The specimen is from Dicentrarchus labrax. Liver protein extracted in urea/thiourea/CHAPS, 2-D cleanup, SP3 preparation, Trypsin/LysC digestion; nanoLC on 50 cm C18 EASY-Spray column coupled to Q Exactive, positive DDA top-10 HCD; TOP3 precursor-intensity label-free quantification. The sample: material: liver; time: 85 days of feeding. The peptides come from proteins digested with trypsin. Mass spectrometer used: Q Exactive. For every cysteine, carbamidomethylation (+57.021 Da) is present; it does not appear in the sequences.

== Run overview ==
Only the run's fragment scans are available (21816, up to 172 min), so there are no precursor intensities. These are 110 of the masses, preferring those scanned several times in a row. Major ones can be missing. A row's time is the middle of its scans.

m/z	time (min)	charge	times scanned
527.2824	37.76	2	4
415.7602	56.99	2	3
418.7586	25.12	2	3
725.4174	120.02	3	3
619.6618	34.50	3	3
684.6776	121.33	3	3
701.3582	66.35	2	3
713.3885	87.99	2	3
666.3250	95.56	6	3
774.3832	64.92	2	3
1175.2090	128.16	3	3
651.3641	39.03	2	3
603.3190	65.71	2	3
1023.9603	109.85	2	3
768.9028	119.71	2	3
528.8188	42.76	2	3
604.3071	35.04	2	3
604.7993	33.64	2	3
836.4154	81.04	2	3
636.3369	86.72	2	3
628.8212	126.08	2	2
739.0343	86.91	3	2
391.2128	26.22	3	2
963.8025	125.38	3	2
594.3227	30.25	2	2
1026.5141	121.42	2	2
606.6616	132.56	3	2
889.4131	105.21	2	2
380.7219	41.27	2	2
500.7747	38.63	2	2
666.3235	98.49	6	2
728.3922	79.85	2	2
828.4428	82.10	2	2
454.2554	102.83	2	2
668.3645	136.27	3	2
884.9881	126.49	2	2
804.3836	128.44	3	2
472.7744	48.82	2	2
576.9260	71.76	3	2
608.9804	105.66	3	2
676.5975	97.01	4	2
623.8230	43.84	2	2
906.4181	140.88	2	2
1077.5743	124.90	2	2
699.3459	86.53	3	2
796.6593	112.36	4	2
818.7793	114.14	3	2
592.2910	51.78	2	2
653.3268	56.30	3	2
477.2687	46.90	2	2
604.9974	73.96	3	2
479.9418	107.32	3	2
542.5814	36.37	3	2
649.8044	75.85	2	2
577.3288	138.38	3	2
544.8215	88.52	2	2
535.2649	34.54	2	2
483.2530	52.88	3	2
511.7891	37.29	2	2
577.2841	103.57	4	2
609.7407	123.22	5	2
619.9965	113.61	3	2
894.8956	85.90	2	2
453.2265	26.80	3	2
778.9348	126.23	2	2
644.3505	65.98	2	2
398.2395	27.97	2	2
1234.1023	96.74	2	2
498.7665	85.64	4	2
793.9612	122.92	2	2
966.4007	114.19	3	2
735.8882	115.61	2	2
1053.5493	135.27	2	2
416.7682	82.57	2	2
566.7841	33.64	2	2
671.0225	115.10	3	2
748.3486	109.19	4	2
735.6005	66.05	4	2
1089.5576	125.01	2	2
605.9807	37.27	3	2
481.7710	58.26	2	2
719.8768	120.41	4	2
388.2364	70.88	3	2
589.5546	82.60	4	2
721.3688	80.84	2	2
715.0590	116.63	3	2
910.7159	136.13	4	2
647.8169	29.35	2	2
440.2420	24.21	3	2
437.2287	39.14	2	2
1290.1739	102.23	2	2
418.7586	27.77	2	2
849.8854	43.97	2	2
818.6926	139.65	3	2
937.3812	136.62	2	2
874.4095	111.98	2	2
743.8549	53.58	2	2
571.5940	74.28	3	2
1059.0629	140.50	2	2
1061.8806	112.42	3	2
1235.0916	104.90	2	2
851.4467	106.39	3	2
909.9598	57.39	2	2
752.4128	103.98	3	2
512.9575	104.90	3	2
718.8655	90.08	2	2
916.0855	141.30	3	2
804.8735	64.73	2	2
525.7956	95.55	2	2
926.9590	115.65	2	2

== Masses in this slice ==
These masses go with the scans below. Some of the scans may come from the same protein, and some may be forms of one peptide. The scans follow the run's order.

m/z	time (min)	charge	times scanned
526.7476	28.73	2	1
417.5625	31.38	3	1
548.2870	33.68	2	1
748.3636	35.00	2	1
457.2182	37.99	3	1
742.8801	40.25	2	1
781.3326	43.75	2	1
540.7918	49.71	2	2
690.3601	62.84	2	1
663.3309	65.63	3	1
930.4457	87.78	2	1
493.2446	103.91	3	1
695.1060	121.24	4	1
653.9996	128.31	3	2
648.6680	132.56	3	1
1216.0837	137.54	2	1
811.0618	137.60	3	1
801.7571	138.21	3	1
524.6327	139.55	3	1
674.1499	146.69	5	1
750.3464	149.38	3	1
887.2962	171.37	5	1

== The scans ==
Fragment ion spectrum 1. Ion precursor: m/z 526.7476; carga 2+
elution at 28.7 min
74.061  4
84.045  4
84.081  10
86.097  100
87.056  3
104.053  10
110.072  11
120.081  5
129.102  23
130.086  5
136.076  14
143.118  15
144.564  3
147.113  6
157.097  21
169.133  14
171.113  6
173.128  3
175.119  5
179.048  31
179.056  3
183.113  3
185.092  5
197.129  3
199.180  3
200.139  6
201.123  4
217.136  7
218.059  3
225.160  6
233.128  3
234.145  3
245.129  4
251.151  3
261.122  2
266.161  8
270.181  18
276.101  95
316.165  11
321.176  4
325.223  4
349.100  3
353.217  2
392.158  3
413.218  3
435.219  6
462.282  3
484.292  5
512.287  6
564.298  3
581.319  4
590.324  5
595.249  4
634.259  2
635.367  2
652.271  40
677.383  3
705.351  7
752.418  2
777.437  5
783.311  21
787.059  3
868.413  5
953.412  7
Assignment: VGLMGCNSSK
Certainty: 0.99
Ion assignments: Imm-K-NH3 (84.08) | Imm-L/I (86.10) | Imm-N (87.06) | Imm-M (104.05) | a2 (129.10) | y1-NH3 (130.09) | int. GL-CO (143.12) | y1 (147.11) | b2 (157.10) | int. GL (171.11) | int. LM-CO (217.14) | int. GC (218.06) | y2 (234.15) | int. LM (245.13) | b3 (270.18) | y3 (321.18) | int. MGC (349.10) | y7++ (392.16) | y4 (435.22) | y5 (595.25) | y6-H2O (634.26) | y6 (652.27) | y7 (783.31) | y9 (953.41)

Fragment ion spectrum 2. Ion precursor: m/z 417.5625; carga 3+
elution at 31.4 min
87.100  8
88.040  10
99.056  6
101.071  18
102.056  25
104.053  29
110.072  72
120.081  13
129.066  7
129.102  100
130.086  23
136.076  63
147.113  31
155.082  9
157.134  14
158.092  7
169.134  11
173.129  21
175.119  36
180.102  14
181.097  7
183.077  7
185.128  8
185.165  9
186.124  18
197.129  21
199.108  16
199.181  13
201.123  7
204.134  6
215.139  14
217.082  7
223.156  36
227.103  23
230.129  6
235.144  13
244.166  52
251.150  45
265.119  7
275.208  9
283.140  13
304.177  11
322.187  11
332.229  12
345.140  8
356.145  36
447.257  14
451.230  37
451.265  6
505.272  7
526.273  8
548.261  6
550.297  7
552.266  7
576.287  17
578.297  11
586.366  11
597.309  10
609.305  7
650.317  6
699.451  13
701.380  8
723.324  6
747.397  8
Assignment: HIAEVSEQIPK
Certainty: 0.99
Ion assignments: Imm-Q (101.07) | Imm-E (102.06) | Imm-H (110.07) | y1-H2O (129.10) | y1-NH3 (130.09) | y1 (147.11) | a2 (223.16) | y2 (244.17) | b2 (251.15) | b3-H2O (304.18) | b3 (322.19) | int. SEQ (345.14) | b4 (451.23) | b5 (550.30) | y6 (701.38)

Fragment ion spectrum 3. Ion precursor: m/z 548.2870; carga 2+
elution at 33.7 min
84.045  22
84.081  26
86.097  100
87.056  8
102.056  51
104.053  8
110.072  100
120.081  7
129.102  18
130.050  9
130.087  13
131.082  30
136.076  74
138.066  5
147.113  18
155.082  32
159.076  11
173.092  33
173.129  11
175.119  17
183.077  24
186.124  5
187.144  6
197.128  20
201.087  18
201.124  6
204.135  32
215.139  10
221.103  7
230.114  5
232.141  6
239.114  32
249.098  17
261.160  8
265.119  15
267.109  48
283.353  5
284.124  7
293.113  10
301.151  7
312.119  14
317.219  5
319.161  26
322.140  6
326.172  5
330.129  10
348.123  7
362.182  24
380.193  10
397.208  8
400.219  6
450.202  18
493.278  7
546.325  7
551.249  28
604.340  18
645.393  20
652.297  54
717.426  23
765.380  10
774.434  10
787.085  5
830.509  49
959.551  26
Assignment: SAYEVTQAVK
Certainty: 0.99
Ion assignments: Imm-E-H2O (84.05) | Imm-K-NH3 (84.08) | Imm-E (102.06) | y1-H2O (129.10) | y1-NH3 (130.09) | a2 (131.08) | Imm-Y (136.08) | y1 (147.11) | b2 (159.08) | y3 (317.22) | b3 (322.14) | y5 (546.33) | y6 (645.39) | y7 (774.43)
Further peaks fit a co-eluting peptide: EAEITTMDGK (2+, m/z 547.76): b2 (201.09) | y2 (204.14) | y3 (319.16) | b3 (330.13) | y4 (450.20) | y5 (551.25) | y6 (652.30) | y7 (765.38)

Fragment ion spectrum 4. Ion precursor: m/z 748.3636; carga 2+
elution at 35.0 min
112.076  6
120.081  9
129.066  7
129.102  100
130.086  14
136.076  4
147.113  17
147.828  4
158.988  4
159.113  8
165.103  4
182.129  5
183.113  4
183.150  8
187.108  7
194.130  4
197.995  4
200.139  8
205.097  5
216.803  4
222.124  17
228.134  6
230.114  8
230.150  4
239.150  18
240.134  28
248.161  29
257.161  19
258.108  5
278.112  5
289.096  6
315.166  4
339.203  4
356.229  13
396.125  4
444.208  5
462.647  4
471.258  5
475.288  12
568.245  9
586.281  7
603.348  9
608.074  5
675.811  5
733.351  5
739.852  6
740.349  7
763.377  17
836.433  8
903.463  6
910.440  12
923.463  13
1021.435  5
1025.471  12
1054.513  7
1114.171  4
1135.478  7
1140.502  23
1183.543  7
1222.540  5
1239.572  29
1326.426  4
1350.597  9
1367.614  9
Assignment: KQVDDFCQNLTK
Certainty: 0.99
Ion assignments: Imm-F (120.08) | y1-H2O (129.10) | y1-NH3 (130.09) | y1 (147.11) | int. QV-CO (200.14) | int. QV (228.13) | y2-H2O (230.15) | b2-H2O (239.15) | b2-NH3 (240.13) | y2 (248.16) | b2 (257.16) | int. CQ (289.10) | b3-NH3 (339.20) | b3 (356.23) | b4 (471.26) | y4 (475.29) | b9++ (568.25) | b5 (586.28) | y5 (603.35) | y11-NH3++ (675.81) | b6 (733.35) | precursor-NH3++ (739.85) | precursor-NH3++ iso1 (740.35) | y6 (763.38) | y7 (910.44) | b8 (1021.44) | y8 (1025.47) | b9 (1135.48) | y9 (1140.50) | y10-NH3 (1222.54) | y10 (1239.57) | y11-NH3 (1350.60) | y11 (1367.61)

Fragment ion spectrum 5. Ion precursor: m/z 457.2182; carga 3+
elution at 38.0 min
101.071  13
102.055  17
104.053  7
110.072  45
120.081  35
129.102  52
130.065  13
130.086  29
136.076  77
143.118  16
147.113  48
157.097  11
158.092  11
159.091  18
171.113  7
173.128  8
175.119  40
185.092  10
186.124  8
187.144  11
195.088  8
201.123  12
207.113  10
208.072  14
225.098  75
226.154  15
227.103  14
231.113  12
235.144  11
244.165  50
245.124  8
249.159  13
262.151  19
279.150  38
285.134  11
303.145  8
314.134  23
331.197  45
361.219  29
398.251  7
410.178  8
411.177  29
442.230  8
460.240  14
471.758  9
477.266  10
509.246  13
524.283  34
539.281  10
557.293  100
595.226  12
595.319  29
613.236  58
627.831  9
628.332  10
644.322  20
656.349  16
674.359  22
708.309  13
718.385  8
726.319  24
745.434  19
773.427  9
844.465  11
Assignment: SHWSDLSPESPK
Certainty: 0.99
Ion assignments: Imm-E (102.06) | Imm-H (110.07) | y1-H2O (129.10) | y1-NH3 (130.09) | y1 (147.11) | y3-H2O++ (157.10) | Imm-W (159.09) | int. LS-CO (173.13) | int. SP (185.09) | int. LS (201.12) | b2 (225.10) | y2-H2O (226.15) | int. PE (227.10) | y2 (244.17) | y5++ (279.15) | int. SPE (314.13) | y3 (331.20) | b3 (411.18) | y4-H2O (442.23) | y4 (460.24) | y5-H2O (539.28) | y5 (557.29) | b5-H2O (595.23) | b5 (613.24) | y6 (644.32) | b6-H2O (708.31) | b6 (726.32)

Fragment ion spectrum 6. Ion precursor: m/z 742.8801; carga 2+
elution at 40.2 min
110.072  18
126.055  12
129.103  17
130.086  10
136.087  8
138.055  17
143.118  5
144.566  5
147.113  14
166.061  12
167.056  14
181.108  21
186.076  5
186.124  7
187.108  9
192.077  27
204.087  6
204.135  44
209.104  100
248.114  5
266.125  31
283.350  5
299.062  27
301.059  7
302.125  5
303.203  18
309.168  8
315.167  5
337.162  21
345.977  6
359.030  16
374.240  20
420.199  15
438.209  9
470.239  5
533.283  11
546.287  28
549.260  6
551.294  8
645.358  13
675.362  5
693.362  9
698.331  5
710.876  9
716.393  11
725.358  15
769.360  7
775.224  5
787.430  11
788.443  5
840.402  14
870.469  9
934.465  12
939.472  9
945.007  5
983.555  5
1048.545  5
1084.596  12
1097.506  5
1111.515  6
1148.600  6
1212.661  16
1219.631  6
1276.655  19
Assignment: AHGATIM[+15.9949]AAVGDAVGK
Certainty: 0.99
Ion assignments: Imm-H (110.07) | y1-H2O (129.10) | y1-NH3 (130.09) | y1 (147.11) | a2 (181.11) | y2-H2O (186.12) | y2-NH3 (187.11) | y2 (204.14) | b2 (209.10) | b3-H2O (248.11) | b3 (266.13) | y3 (303.20) | a4 (309.17) | b4 (337.16) | y4 (374.24) | b5-H2O (420.20) | b5 (438.21) | b10++ (470.24) | b6-H2O (533.28) | y6 (546.29) | b6 (551.29) | y7 (645.36) | b7 (698.33) | precursor-CH4SO++ (710.88) | y8 (716.39) | b8 (769.36) | y9 (787.43) | b9 (840.40) | y10-CH4SO (870.47) | y10 (934.47) | b10 (939.47) | y11-CH4SO (983.56) | y12-CH4SO (1084.60) | b12 (1111.52) | y12 (1148.60) | y14-CH4SO (1212.66) | y13 (1219.63) | y14 (1276.66)

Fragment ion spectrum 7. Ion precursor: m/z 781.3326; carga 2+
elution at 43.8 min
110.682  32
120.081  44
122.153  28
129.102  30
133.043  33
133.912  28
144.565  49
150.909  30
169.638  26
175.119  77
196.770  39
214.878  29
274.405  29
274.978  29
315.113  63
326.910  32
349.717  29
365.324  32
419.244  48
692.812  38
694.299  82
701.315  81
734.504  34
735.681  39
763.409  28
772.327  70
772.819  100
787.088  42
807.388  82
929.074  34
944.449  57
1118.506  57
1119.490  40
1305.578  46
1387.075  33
Assignment: CPGESSHICDMIR
Certainty: 0.99
Ion assignments: a1 (133.04) | y1 (175.12) | b3 (315.11) | y3 (419.24) | y12-NH3++ (692.81) | y5 (694.30) | y12++ (701.32) | precursor-H2O++ (772.33) | precursor-NH3++ (772.82) | y6 (807.39) | y7 (944.45) | y9 (1118.51)

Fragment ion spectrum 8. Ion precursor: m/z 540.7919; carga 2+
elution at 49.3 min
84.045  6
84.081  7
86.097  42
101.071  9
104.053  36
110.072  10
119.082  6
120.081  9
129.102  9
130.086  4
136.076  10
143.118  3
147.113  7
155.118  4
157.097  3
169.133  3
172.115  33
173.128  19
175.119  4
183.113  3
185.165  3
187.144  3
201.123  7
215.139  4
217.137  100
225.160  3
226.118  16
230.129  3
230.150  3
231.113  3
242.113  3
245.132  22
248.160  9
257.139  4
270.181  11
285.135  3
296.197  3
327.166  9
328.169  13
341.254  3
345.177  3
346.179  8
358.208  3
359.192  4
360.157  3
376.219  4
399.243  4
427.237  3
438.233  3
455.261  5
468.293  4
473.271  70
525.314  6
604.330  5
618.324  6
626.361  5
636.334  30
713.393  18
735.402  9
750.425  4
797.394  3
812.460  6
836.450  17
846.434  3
Assignment: MLTVYPQTK
Certainty: 0.99
Ion assignments: Imm-Q-NH3 (84.05) | Imm-K-NH3 (84.08) | Imm-L/I (86.10) | Imm-Q (101.07) | Imm-M (104.05) | y1-H2O (129.10) | y1-NH3 (130.09) | Imm-Y (136.08) | y1 (147.11) | int. TV-CO (173.13) | int. TV-H2O (183.11) | int. LT-CO (187.14) | int. TV (201.12) | int. LT (215.14) | a2 (217.14) | int. PQ (226.12) | y2-H2O (230.15) | b2 (245.13) | y2 (248.16) | int. PQT (327.17) | b3-H2O (328.17) | b3 (346.18) | y3-H2O (358.21) | y3-NH3 (359.19) | y3 (376.22) | b4-H2O (427.24) | y4-H2O (455.26) | y4 (473.27) | y5-H2O (618.32) | y5 (636.33) | y6 (735.40) | y7 (836.45)

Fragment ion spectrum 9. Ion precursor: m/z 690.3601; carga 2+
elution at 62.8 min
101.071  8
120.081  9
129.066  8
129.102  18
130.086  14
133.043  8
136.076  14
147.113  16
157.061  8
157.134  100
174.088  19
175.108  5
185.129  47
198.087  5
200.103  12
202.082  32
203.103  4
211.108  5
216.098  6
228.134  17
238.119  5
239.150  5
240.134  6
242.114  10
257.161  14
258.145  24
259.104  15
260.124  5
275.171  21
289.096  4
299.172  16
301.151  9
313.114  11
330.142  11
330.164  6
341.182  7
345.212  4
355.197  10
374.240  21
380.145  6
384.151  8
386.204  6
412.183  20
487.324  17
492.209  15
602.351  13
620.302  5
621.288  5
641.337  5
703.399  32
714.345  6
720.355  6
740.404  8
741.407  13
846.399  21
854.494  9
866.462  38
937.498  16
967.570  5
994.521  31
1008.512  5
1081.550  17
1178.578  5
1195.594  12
Assignment: ALNSGAYTDLVQK
Certainty: 0.99
Ion assignments: Imm-Q (101.07) | int. GA (129.07) | y1-H2O (129.10) | y1-NH3 (130.09) | Imm-Y (136.08) | y1 (147.11) | a2 (157.13) | int. NS-CO (174.09) | b2 (185.13) | int. SGA-H2O (198.09) | int. NS (202.08) | int. SGA (216.10) | int. LN (228.13) | y2-H2O (257.16) | y2-NH3 (258.15) | int. NSG (259.10) | y2 (275.17) | b3 (299.17) | int. NSGA (330.14) | int. TDL (330.16) | y3 (374.24) | int. YTD (380.15) | b4 (386.20) | y4 (487.32) | y5 (602.35) | y6 (703.40) | y7 (866.46) | y8 (937.50) | y9 (994.52) | y10 (1081.55) | y11-NH3 (1178.58) | y11 (1195.59)

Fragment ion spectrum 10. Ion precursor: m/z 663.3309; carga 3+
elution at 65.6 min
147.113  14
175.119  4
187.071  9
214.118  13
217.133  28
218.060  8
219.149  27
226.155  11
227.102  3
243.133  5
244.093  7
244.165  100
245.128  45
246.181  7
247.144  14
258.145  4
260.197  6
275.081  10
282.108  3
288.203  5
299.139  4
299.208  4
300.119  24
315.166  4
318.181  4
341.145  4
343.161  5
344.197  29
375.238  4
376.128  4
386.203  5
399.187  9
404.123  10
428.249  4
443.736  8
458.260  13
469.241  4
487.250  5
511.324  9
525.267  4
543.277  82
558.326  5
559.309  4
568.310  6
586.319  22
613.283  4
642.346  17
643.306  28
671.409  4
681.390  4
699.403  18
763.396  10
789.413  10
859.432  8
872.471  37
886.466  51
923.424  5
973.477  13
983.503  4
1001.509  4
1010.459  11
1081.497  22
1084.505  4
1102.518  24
Assignment: KEGATVLCGGEPFVPSDPK
Certainty: 0.99
Ion assignments: y1 (147.11) | int. EG (187.07) | int. PF-CO (217.13) | int. CG (218.06) | int. FV-CO (219.15) | y2-H2O (226.16) | int. EP (227.10) | int. GGE (244.09) | y2 (244.17) | int. PF (245.13) | int. FV (247.14) | b2 (258.15) | int. CGG (275.08) | int. PSD-H2O (282.11) | int. PSD (300.12) | b3 (315.17) | int. GGEP (341.15) | int. PFV (344.20) | b4 (386.20) | int. VPSD (399.19) | int. CGGE (404.12) | y8++ (443.74) | b5-H2O (469.24) | b5 (487.25) | y5-H2O (525.27) | y5 (543.28) | a6 (558.33) | b6-H2O (568.31) | b6 (586.32) | y6 (642.35) | int. PFVPSD (643.31) | a7 (671.41) | b7-H2O (681.39) | b7 (699.40) | y7 (789.41) | b8 (859.43) | y8 (886.47) | b10 (973.48) | b11-H2O (1084.51) | b11 (1102.52)

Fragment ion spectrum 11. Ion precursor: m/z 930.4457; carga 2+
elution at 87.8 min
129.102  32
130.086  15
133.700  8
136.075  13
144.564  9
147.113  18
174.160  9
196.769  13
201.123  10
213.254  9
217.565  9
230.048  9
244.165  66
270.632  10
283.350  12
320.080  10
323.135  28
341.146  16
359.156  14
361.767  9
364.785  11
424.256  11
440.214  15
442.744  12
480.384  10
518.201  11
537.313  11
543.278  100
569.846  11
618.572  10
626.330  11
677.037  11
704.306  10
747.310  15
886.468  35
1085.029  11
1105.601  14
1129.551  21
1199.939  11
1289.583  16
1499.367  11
Against scan 10, the neutral mass is about 128.09 Da lighter. Recurring here: scan 10's y1, y2, y5 and y8. Shifted by that mass: scan 10's b5 to 359.16 (b4 here).
Assignment: EGATVLCGGEPFVPSDPK
Certainty: 0.90
Ion assignments: y1-H2O (129.10) | y1-NH3 (130.09) | y1 (147.11) | int. TV (201.12) | y2 (244.17) | b4-H2O (341.15) | b4 (359.16) | b5-H2O (440.21) | y5 (543.28) | y8 (886.47) | y11 (1129.55) | y12 (1289.58)

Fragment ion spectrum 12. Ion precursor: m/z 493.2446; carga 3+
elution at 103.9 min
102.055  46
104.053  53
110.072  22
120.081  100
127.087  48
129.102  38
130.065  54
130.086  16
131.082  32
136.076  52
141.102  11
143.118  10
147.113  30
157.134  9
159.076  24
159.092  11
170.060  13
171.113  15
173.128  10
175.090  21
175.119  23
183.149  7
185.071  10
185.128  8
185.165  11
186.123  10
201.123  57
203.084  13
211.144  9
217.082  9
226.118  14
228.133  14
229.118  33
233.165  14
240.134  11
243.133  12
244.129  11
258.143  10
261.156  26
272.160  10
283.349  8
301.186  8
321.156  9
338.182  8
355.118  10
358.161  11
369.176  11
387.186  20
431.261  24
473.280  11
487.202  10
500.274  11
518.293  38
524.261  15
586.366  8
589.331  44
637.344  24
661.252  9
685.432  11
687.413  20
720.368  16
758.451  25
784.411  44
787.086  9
Assignment: SAIDLEEMASGLNK
Certainty: 0.99
Ion assignments: Imm-E (102.06) | Imm-M (104.05) | y1-H2O (129.10) | y1-NH3 (130.09) | y2++ (131.08) | y1 (147.11) | b2 (159.08) | int. SGL-H2O (240.13) | y2-NH3 (244.13) | int. SGL (258.14) | y2 (261.16) | b3 (272.16) | int. DLE (358.16) | b4-H2O (369.18) | b4 (387.19) | y4 (431.26) | int. DLEE (487.20) | b5 (500.27) | y5 (518.29) | y6 (589.33) | y7 (720.37)

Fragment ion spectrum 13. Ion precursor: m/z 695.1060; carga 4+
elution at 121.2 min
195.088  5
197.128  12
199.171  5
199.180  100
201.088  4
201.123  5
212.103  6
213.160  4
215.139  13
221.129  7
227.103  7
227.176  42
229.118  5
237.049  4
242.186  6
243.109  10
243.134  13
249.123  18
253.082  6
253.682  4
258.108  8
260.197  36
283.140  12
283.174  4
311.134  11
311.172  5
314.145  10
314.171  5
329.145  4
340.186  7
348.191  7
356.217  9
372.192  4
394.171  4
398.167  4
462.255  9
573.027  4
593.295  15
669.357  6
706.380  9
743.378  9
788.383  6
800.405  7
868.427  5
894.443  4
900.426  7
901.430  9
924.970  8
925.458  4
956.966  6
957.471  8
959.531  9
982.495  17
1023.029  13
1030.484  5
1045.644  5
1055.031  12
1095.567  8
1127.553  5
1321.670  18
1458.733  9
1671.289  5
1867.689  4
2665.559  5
Assignment: ILEAGANPVIGHM[+15.9949]HPEIFEIMSDIK
Certainty: 0.99
Ion assignments: int. GH (195.09) | int. PV (197.13) | a2 (199.18) | int. EA (201.09) | int. DI-CO (201.12) | int. NP (212.10) | int. VI (213.16) | int. LE-CO (215.14) | int. PE (227.10) | b2 (227.18) | int. DI (229.12) | y2-H2O (242.19) | int. GAN (243.11) | int. LE (243.13) | int. EAG (258.11) | y2 (260.20) | int. ANP (283.14) | int. NPV (311.17) | int. AGAN (314.15) | int. LEA (314.17) | int. EAGA (329.15) | int. PEI (340.19) | b3 (356.22) | y4 (462.26) | y5 (593.30) | b7 (669.36) | y6 (706.38) | y15-CH4SO++ (868.43) | y15++ (900.43) | y16-CH4SO++ (924.97) | y16++ (956.97) | y16++ iso1 (957.47) | y8 (982.50) | y18-CH4SO++ (1023.03) | y18++ (1055.03) | y9 (1095.57) | y11 (1321.67) | y12 (1458.73)

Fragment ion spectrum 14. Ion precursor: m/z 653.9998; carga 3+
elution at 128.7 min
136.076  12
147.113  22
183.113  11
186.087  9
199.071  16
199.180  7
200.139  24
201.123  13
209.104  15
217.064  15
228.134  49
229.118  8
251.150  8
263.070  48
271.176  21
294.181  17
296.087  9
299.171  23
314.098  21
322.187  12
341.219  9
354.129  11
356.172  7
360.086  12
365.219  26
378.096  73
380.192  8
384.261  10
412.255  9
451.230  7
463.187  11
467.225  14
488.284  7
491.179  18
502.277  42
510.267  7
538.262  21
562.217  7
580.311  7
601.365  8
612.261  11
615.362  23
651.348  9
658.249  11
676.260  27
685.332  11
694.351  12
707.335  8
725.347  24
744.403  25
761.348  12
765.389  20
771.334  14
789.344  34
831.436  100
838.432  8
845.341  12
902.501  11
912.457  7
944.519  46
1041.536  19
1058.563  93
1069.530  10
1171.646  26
Assignment: M[+15.9949]DDLAGGLINLSELHAFK
Certainty: 0.99
Ion assignments: y1 (147.11) | y3++ (183.11) | int. AGG (186.09) | b2-CH4SO (199.07) | int. IN-CO (200.14) | int. LS (201.12) | int. HA (209.10) | int. IN (228.13) | int. DL (229.12) | int. LH (251.15) | b2 (263.07) | y2 (294.18) | int. LAGG (299.17) | b3-CH4SO (314.10) | int. LHA (322.19) | int. LIN (341.22) | int. HAF (356.17) | b3-H2O (360.09) | y3 (365.22) | b3 (378.10) | int. ELH (380.19) | int. ELHA (451.23) | a4 (463.19) | int. SELH (467.23) | b4 (491.18) | y4 (502.28) | b5 (562.22) | b7-CH4SO (612.26) | y5 (615.36) | b7-H2O (658.25) | b7 (676.26) | b8-CH4SO (725.35) | y6 (744.40) | a8 (761.35) | b8-H2O (771.33) | b8 (789.34) | y7 (831.44) | b9-CH4SO (838.43) | y8 (944.52) | y9-NH3 (1041.54) | y9 (1058.56) | y10 (1171.65)

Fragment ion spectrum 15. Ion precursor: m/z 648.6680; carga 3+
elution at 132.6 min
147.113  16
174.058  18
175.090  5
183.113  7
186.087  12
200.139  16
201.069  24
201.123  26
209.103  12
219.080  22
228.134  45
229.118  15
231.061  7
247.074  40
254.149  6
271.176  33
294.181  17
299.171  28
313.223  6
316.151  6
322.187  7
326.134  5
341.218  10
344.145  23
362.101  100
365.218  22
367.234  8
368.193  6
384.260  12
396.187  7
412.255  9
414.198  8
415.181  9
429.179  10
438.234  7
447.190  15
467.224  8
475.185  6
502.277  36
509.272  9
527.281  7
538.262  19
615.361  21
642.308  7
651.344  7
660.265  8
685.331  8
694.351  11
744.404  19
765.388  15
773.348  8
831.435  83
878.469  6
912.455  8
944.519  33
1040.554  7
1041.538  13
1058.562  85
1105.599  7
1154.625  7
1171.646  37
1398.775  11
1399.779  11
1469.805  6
Relative to scan 14, this peptide measures about 16.00 Da lighter. The peaks in common include that scan's y3++, y4, y5, y6, y7, y8, y9 and y10. Shifted by that mass: that scan's b2 to 247.07, b3 to 362.10, b4 to 475.19, b7 to 660.27, b8 to 773.35.
Assignment: MDDLAGGLINLSELHAFK
Certainty: 0.99
Ion assignments: y1 (147.11) | y3++ (183.11) | int. AGG (186.09) | int. IN-CO (200.14) | int. LS (201.12) | int. HA (209.10) | a2 (219.08) | int. IN (228.13) | int. DL (229.12) | int. DD (231.06) | b2 (247.07) | y2 (294.18) | int. LAGG (299.17) | int. LHA (322.19) | int. LIN (341.22) | int. DDL (344.15) | b3 (362.10) | y3 (365.22) | int. DDLA (415.18) | a4 (447.19) | int. SELH (467.22) | b4 (475.19) | y4 (502.28) | y5 (615.36) | b7 (660.27) | y6 (744.40) | b8 (773.35) | y7 (831.44) | y8 (944.52) | y9-H2O (1040.55) | y9-NH3 (1041.54) | y9 (1058.56) | y10-NH3 (1154.63) | y10 (1171.65) | y13 (1398.78) | y13 iso1 (1399.78) | y14 (1469.81)

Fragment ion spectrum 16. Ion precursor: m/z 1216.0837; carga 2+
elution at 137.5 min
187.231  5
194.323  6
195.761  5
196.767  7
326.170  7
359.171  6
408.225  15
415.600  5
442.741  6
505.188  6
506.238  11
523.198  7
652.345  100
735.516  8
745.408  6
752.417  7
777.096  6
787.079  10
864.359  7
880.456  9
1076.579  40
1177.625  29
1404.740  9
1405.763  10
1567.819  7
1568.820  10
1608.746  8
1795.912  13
Assignment: AGSCFINNYNITPVEVPFGGFK
Certainty: 0.90
Ion assignments: int. PVE (326.17) | int. PFGG (359.17) | y4 (408.23) | b5-H2O (505.19) | int. PFGGF (506.24) | b5 (523.20) | y6 (652.35) | b8 (864.36) | y8 (880.46) | y10 (1076.58) | y11 (1177.63) | y14 (1567.82) | y14 iso1 (1568.82) | y16 (1795.91)

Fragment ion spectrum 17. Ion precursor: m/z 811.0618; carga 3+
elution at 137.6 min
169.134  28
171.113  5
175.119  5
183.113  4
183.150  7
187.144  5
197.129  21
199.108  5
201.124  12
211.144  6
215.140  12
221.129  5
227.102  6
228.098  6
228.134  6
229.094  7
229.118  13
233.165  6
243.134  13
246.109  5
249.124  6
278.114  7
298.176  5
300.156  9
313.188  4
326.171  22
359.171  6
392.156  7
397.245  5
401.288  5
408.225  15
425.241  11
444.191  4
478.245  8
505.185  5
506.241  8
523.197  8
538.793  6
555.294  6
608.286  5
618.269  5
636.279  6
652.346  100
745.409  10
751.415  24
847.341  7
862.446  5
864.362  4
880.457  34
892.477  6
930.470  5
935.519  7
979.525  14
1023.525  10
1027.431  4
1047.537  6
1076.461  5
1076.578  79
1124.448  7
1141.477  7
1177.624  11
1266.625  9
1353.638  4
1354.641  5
Same neutral mass as scan 16, in a different charge state and at about the same time. The peaks in common include scan 16's b5, b8, y4, y6, y8, y10 and y11.
Assignment: AGSCFINNYNITPVEVPFGGFK
Certainty: 0.99
Ion assignments: int. PV-CO (169.13) | int. TP-CO (171.11) | int. IT-CO (187.14) | int. PV (197.13) | int. TP (199.11) | int. VE-CO (201.12) | int. IT (215.14) | int. IN (228.13) | int. NN (229.09) | int. VE (229.12) | int. NY (278.11) | int. TPV (298.18) | int. PVE (326.17) | int. PFGG (359.17) | int. NNY (392.16) | y4 (408.23) | int. PVEV (425.24) | b5-H2O (505.19) | int. PFGGF (506.24) | b5 (523.20) | y10++ (538.79) | y5 (555.29) | a6 (608.29) | b6-H2O (618.27) | b6 (636.28) | y6 (652.35) | y7 (751.42) | b8-NH3 (847.34) | y8-H2O (862.45) | b8 (864.36) | y8 (880.46) | y9 (979.53) | b9 (1027.43) | y10 (1076.58) | b10-NH3 (1124.45) | b10 (1141.48) | y11 (1177.62)

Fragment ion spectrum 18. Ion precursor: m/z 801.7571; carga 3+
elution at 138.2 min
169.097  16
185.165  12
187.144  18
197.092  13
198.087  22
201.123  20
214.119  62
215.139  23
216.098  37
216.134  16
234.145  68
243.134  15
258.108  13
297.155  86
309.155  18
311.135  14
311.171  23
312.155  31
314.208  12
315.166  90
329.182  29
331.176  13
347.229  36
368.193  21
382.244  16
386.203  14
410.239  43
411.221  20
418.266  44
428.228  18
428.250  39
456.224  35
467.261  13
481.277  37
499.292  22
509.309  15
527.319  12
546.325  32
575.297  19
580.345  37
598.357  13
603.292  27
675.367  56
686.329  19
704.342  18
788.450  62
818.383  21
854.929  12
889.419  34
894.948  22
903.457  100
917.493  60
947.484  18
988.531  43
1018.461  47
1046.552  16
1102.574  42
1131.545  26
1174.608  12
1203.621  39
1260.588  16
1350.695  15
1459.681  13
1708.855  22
Assignment: VNTIVAPPGGFFTNAEIEQALSK
Certainty: 0.99
Ion assignments: int. AP (169.10) | int. TI-CO (187.14) | b2-NH3 (197.09) | int. NT-H2O (198.09) | y4-NH3++ (201.12) | b2 (214.12) | int. TI (215.14) | int. NT (216.10) | y2-H2O (216.13) | y2 (234.15) | int. EI (243.13) | int. EQ (258.11) | b3-H2O (297.16) | int. PPGG (309.16) | int. TIV (314.21) | b3 (315.17) | y6-H2O++ (329.18) | y3 (347.23) | b4-H2O (410.24) | b4-NH3 (411.22) | y4 (418.27) | b4 (428.25) | int. PPGGF (456.22) | b5-H2O (509.31) | b5 (527.32) | y5 (546.33) | b6-H2O (580.35) | b6 (598.36) | int. PPGGFF (603.29) | y6 (675.37) | y7 (788.45) | y16++ (854.93) | y17-NH3++ (894.95) | y17++ (903.46) | y8 (917.49) | y9 (988.53) | y10 (1102.57) | y11 (1203.62) | y12 (1350.70) | y16 (1708.86)

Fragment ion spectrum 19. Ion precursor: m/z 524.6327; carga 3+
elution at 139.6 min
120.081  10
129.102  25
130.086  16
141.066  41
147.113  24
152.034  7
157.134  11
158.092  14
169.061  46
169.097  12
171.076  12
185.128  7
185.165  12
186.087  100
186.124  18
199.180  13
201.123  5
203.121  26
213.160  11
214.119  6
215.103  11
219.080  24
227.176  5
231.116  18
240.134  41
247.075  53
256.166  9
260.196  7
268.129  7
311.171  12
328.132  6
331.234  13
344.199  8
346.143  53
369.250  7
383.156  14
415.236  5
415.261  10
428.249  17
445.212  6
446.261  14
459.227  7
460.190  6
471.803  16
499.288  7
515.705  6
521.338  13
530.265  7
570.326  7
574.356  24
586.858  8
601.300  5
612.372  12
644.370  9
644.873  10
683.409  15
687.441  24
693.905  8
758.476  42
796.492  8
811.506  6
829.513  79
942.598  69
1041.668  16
Assignment: ANVDMVLAALKDALK
Certainty: 0.99
Ion assignments: y1-H2O (129.10) | y1-NH3 (130.09) | y1 (147.11) | int. LA-CO (157.13) | a2 (158.09) | b2-NH3 (169.06) | int. LA (185.13) | int. VL-CO (185.17) | b2 (186.09) | int. NV-CO (186.12) | int. MV-CO (203.12) | int. VL (213.16) | int. NV (214.12) | int. VD (215.10) | int. DM-CO (219.08) | int. MV (231.12) | int. DM (247.08) | int. LAA (256.17) | y2 (260.20) | b3-NH3 (268.13) | y3 (331.23) | int. MVL (344.20) | int. VDM (346.14) | int. LAAL (369.25) | b4-NH3 (383.16) | int. MVLA (415.24) | y8++ (415.26) | y4-H2O (428.25) | int. VDMV (445.21) | y4 (446.26) | int. DMVL (459.23) | int. NVDM (460.19) | y9++ (471.80) | y10++ (521.34) | y5 (574.36) | y11++ (586.86) | y12++ (644.37) | y12++ iso1 (644.87) | y6 (687.44) | y13++ (693.91) | y7 (758.48) | y8-H2O (811.51) | y8 (829.51) | y9 (942.60) | y10 (1041.67)

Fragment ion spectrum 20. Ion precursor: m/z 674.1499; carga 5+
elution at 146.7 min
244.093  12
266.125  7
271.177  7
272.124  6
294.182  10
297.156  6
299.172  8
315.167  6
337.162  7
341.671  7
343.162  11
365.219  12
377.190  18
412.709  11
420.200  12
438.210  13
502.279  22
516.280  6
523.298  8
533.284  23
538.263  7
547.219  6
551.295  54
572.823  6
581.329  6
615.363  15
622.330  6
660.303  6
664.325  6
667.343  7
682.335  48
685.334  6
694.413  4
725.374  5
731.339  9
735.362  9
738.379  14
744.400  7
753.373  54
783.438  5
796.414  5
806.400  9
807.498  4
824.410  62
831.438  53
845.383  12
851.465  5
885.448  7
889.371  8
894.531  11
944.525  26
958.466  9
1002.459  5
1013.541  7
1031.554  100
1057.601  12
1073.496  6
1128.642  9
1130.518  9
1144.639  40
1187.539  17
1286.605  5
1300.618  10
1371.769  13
Compared with scan 6, this peptide measures about 1881.97 Da heavier. The peaks in common include that scan's b3, b4, b5 and b6.
Assignment: AHGATIMAAVGDAVGKMDDLAGGLISLSELHAFK
Certainty: 0.99
Ion assignments: int. GDA (244.09) | b3 (266.13) | int. VGD (272.12) | y2 (294.18) | int. AAVG (299.17) | b4 (337.16) | b7++ (341.67) | int. AVGD (343.16) | y3 (365.22) | b8++ (377.19) | b9++ (412.71) | b5-H2O (420.20) | b5 (438.21) | y4 (502.28) | y9++ (516.28) | a6 (523.30) | b6-H2O (533.28) | b6 (551.30) | y10++ (572.82) | y5 (615.36) | b7-H2O (664.33) | b7 (682.34) | a8 (725.37) | b8-H2O (735.36) | y6 (744.40) | b8 (753.37) | y23+++ (796.41) | b9-H2O (806.40) | b9 (824.41) | y7 (831.44) | y8 (944.53) | y9-H2O (1013.54) | y9 (1031.55) | y10 (1144.64) | y13 (1371.77)

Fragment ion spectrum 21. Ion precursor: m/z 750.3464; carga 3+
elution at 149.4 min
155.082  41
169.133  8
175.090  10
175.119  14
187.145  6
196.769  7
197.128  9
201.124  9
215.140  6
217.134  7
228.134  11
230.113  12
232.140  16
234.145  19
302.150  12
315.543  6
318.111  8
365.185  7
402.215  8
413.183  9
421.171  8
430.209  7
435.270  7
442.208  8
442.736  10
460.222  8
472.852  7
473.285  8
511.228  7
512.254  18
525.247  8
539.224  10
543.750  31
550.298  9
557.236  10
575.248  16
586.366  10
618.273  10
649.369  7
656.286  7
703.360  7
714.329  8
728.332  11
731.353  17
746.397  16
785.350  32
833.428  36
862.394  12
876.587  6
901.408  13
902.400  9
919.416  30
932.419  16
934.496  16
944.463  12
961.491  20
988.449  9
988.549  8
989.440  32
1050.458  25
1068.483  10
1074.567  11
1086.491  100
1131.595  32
Assignment: MGPFGQIMGMIPGFGTDFMSK
Certainty: 0.99
Ion assignments: int. GP (155.08) | y2 (234.15) | int. GPF (302.15) | y3 (365.19) | int. FGTD (421.17) | int. PFGQ (430.21) | int. PGFGT (460.22) | y4 (512.25) | y10++ (543.75) | int. PGFGTD (575.25) | b6 (618.27) | a7 (703.36) | b7-NH3 (714.33) | y6 (728.33) | b7 (731.35) | y7 (785.35) | b8 (862.39) | b9-H2O (901.41) | b9 (919.42) | y8 (932.42) | y9 (989.44) | b10 (1050.46) | y10-H2O (1068.48) | y10 (1086.49)

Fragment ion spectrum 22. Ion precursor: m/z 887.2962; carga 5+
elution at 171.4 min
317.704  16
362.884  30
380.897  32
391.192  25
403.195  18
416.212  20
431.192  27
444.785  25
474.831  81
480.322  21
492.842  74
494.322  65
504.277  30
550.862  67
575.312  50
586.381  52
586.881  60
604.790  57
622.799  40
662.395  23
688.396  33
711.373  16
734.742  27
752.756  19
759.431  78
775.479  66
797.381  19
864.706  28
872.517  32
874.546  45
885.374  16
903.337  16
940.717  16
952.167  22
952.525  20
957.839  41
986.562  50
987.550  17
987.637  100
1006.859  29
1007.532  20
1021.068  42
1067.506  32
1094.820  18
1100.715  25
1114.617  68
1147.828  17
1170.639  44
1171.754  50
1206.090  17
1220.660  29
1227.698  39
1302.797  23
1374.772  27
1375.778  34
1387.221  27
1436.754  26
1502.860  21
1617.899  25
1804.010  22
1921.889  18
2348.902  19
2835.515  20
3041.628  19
Assignment: ILAHNIILVLAMLFPADFTAEVHVSVDKFLQNLALALSER
Certainty: 0.99
Ion assignments: y3 (391.19) | int. FPAD (431.19) | b8++ (444.79) | b9++ (494.32) | y4 (504.28) | b10++ (550.86) | y5 (575.31) | b11++ (586.38) | b11++ iso1 (586.88) | b6 (662.40) | y6 (688.40) | y7 (759.43) | b7 (775.48) | y8 (872.52) | y9 (986.56) | b9 (987.64) | b10 (1100.72) | y10 (1114.62) | b11 (1171.75) | y22++ (1220.66) | y11 (1227.70) | b12 (1302.80) | y12 (1374.77) | y12 iso1 (1375.78) | y25++ (1387.22) | y13 (1502.86) | y14 (1617.90) | y16 (1804.01) | b28-NH3 (3041.63)

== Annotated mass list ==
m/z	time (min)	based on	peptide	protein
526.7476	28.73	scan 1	VGLMGCNSSK	Alanine--glyoxylate aminotransferase (A0A8C4I0Z6)
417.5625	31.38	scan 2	HIAEVSEQIPK	stxbp3
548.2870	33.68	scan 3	SAYEVTQAVK	stxbp3
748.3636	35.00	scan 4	KQVDDFCQNLTK	psme1
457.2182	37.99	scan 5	SHWSDLSPESPK	a variant or close relative of Globin domain-containing protein (A0A8P4KR17)
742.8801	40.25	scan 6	AHGATIM[+15.9949]AAVGDAVGK	Globin domain-containing protein (A0A8P4KR17)
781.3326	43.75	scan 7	CPGESSHICDMIR	ppt1
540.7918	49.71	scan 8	MLTVYPQTK	Globin domain-containing protein (A0A8P4KR17)
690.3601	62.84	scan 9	ALNSGAYTDLVQK	ppt1
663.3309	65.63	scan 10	KEGATVLCGGEPFVPSDPK	Aldehyde dehydrogenase 9 family, member A1b (A0A8P4KI66)
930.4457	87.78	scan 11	EGATVLCGGEPFVPSDPK	Aldehyde dehydrogenase 9 family, member A1b (A0A8P4KI66)
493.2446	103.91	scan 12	SAIDLEEMASGLNK	srp54
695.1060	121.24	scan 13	ILEAGANPVIGHM[+15.9949]HPEIFEIMSDIK	Alanine--glyoxylate aminotransferase (A0A8C4I0Z6)
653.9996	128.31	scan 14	M[+15.9949]DDLAGGLINLSELHAFK	a variant or close relative of Globin domain-containing protein (A0A8P4KR17)
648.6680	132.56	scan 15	MDDLAGGLINLSELHAFK	a variant or close relative of Globin domain-containing protein (A0A8P4KR17)
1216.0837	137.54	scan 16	AGSCFINNYNITPVEVPFGGFK	Aldehyde dehydrogenase 9 family, member A1b (A0A8P4KI66)
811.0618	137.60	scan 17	AGSCFINNYNITPVEVPFGGFK	Aldehyde dehydrogenase 9 family, member A1b (A0A8P4KI66)
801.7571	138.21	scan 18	VNTIVAPPGGFFTNAEIEQALSK	Alanine--glyoxylate aminotransferase (A0A8C4I0Z6)
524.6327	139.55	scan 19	ANVDMVLAALKDALK	Alanine--glyoxylate aminotransferase (A0A8C4I0Z6)
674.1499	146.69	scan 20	AHGATIMAAVGDAVGKMDDLAGGLISLSELHAFK	Globin domain-containing protein (A0A8P4KR17)
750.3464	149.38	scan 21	MGPFGQIMGMIPGFGTDFMSK	srp54
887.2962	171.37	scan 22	ILAHNIILVLAMLFPADFTAEVHVSVDKFLQNLALALSER	Globin domain-containing protein (A0A8P4KR17)

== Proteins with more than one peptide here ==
- Scans 1, 13, 18 and 19: 4 peptides of Alanine--glyoxylate aminotransferase (A0A8C4I0Z6). These scans cover residues 63-87, 149-171 and 388-412 of its 419 residues.
- Scans 2 and 3: 2 peptides of Syntaxin binding protein 3 (stxbp3, A0A8C4GL94). These scans cover residues 292-302 and 543-552 of its 592 residues.
- Scans 5, 6, 8, 14, 15, 20 and 22: 6 peptides of Globin domain-containing protein (LOC127357144, A0A8P4KR17) or of its close relatives.
- Scans 7 and 9: 2 peptides of Palmitoyl-protein thioesterase 1 (ppt1, A0A8P4GG57). These scans cover residues 163-175 and 177-189 of its 317 residues.
- Scans 10, 11, 16 and 17: 3 peptides of Aldehyde dehydrogenase 9 family, member A1b (A0A8P4KI66). These scans cover residues 400-418 and 492-513 of its 546 residues.
- Scans 12 and 21: 2 peptides of Signal recognition particle 54 kDa protein (srp54, A0A8C4NPV1). These scans cover residues 58-71 and 346-366 of its 508 residues.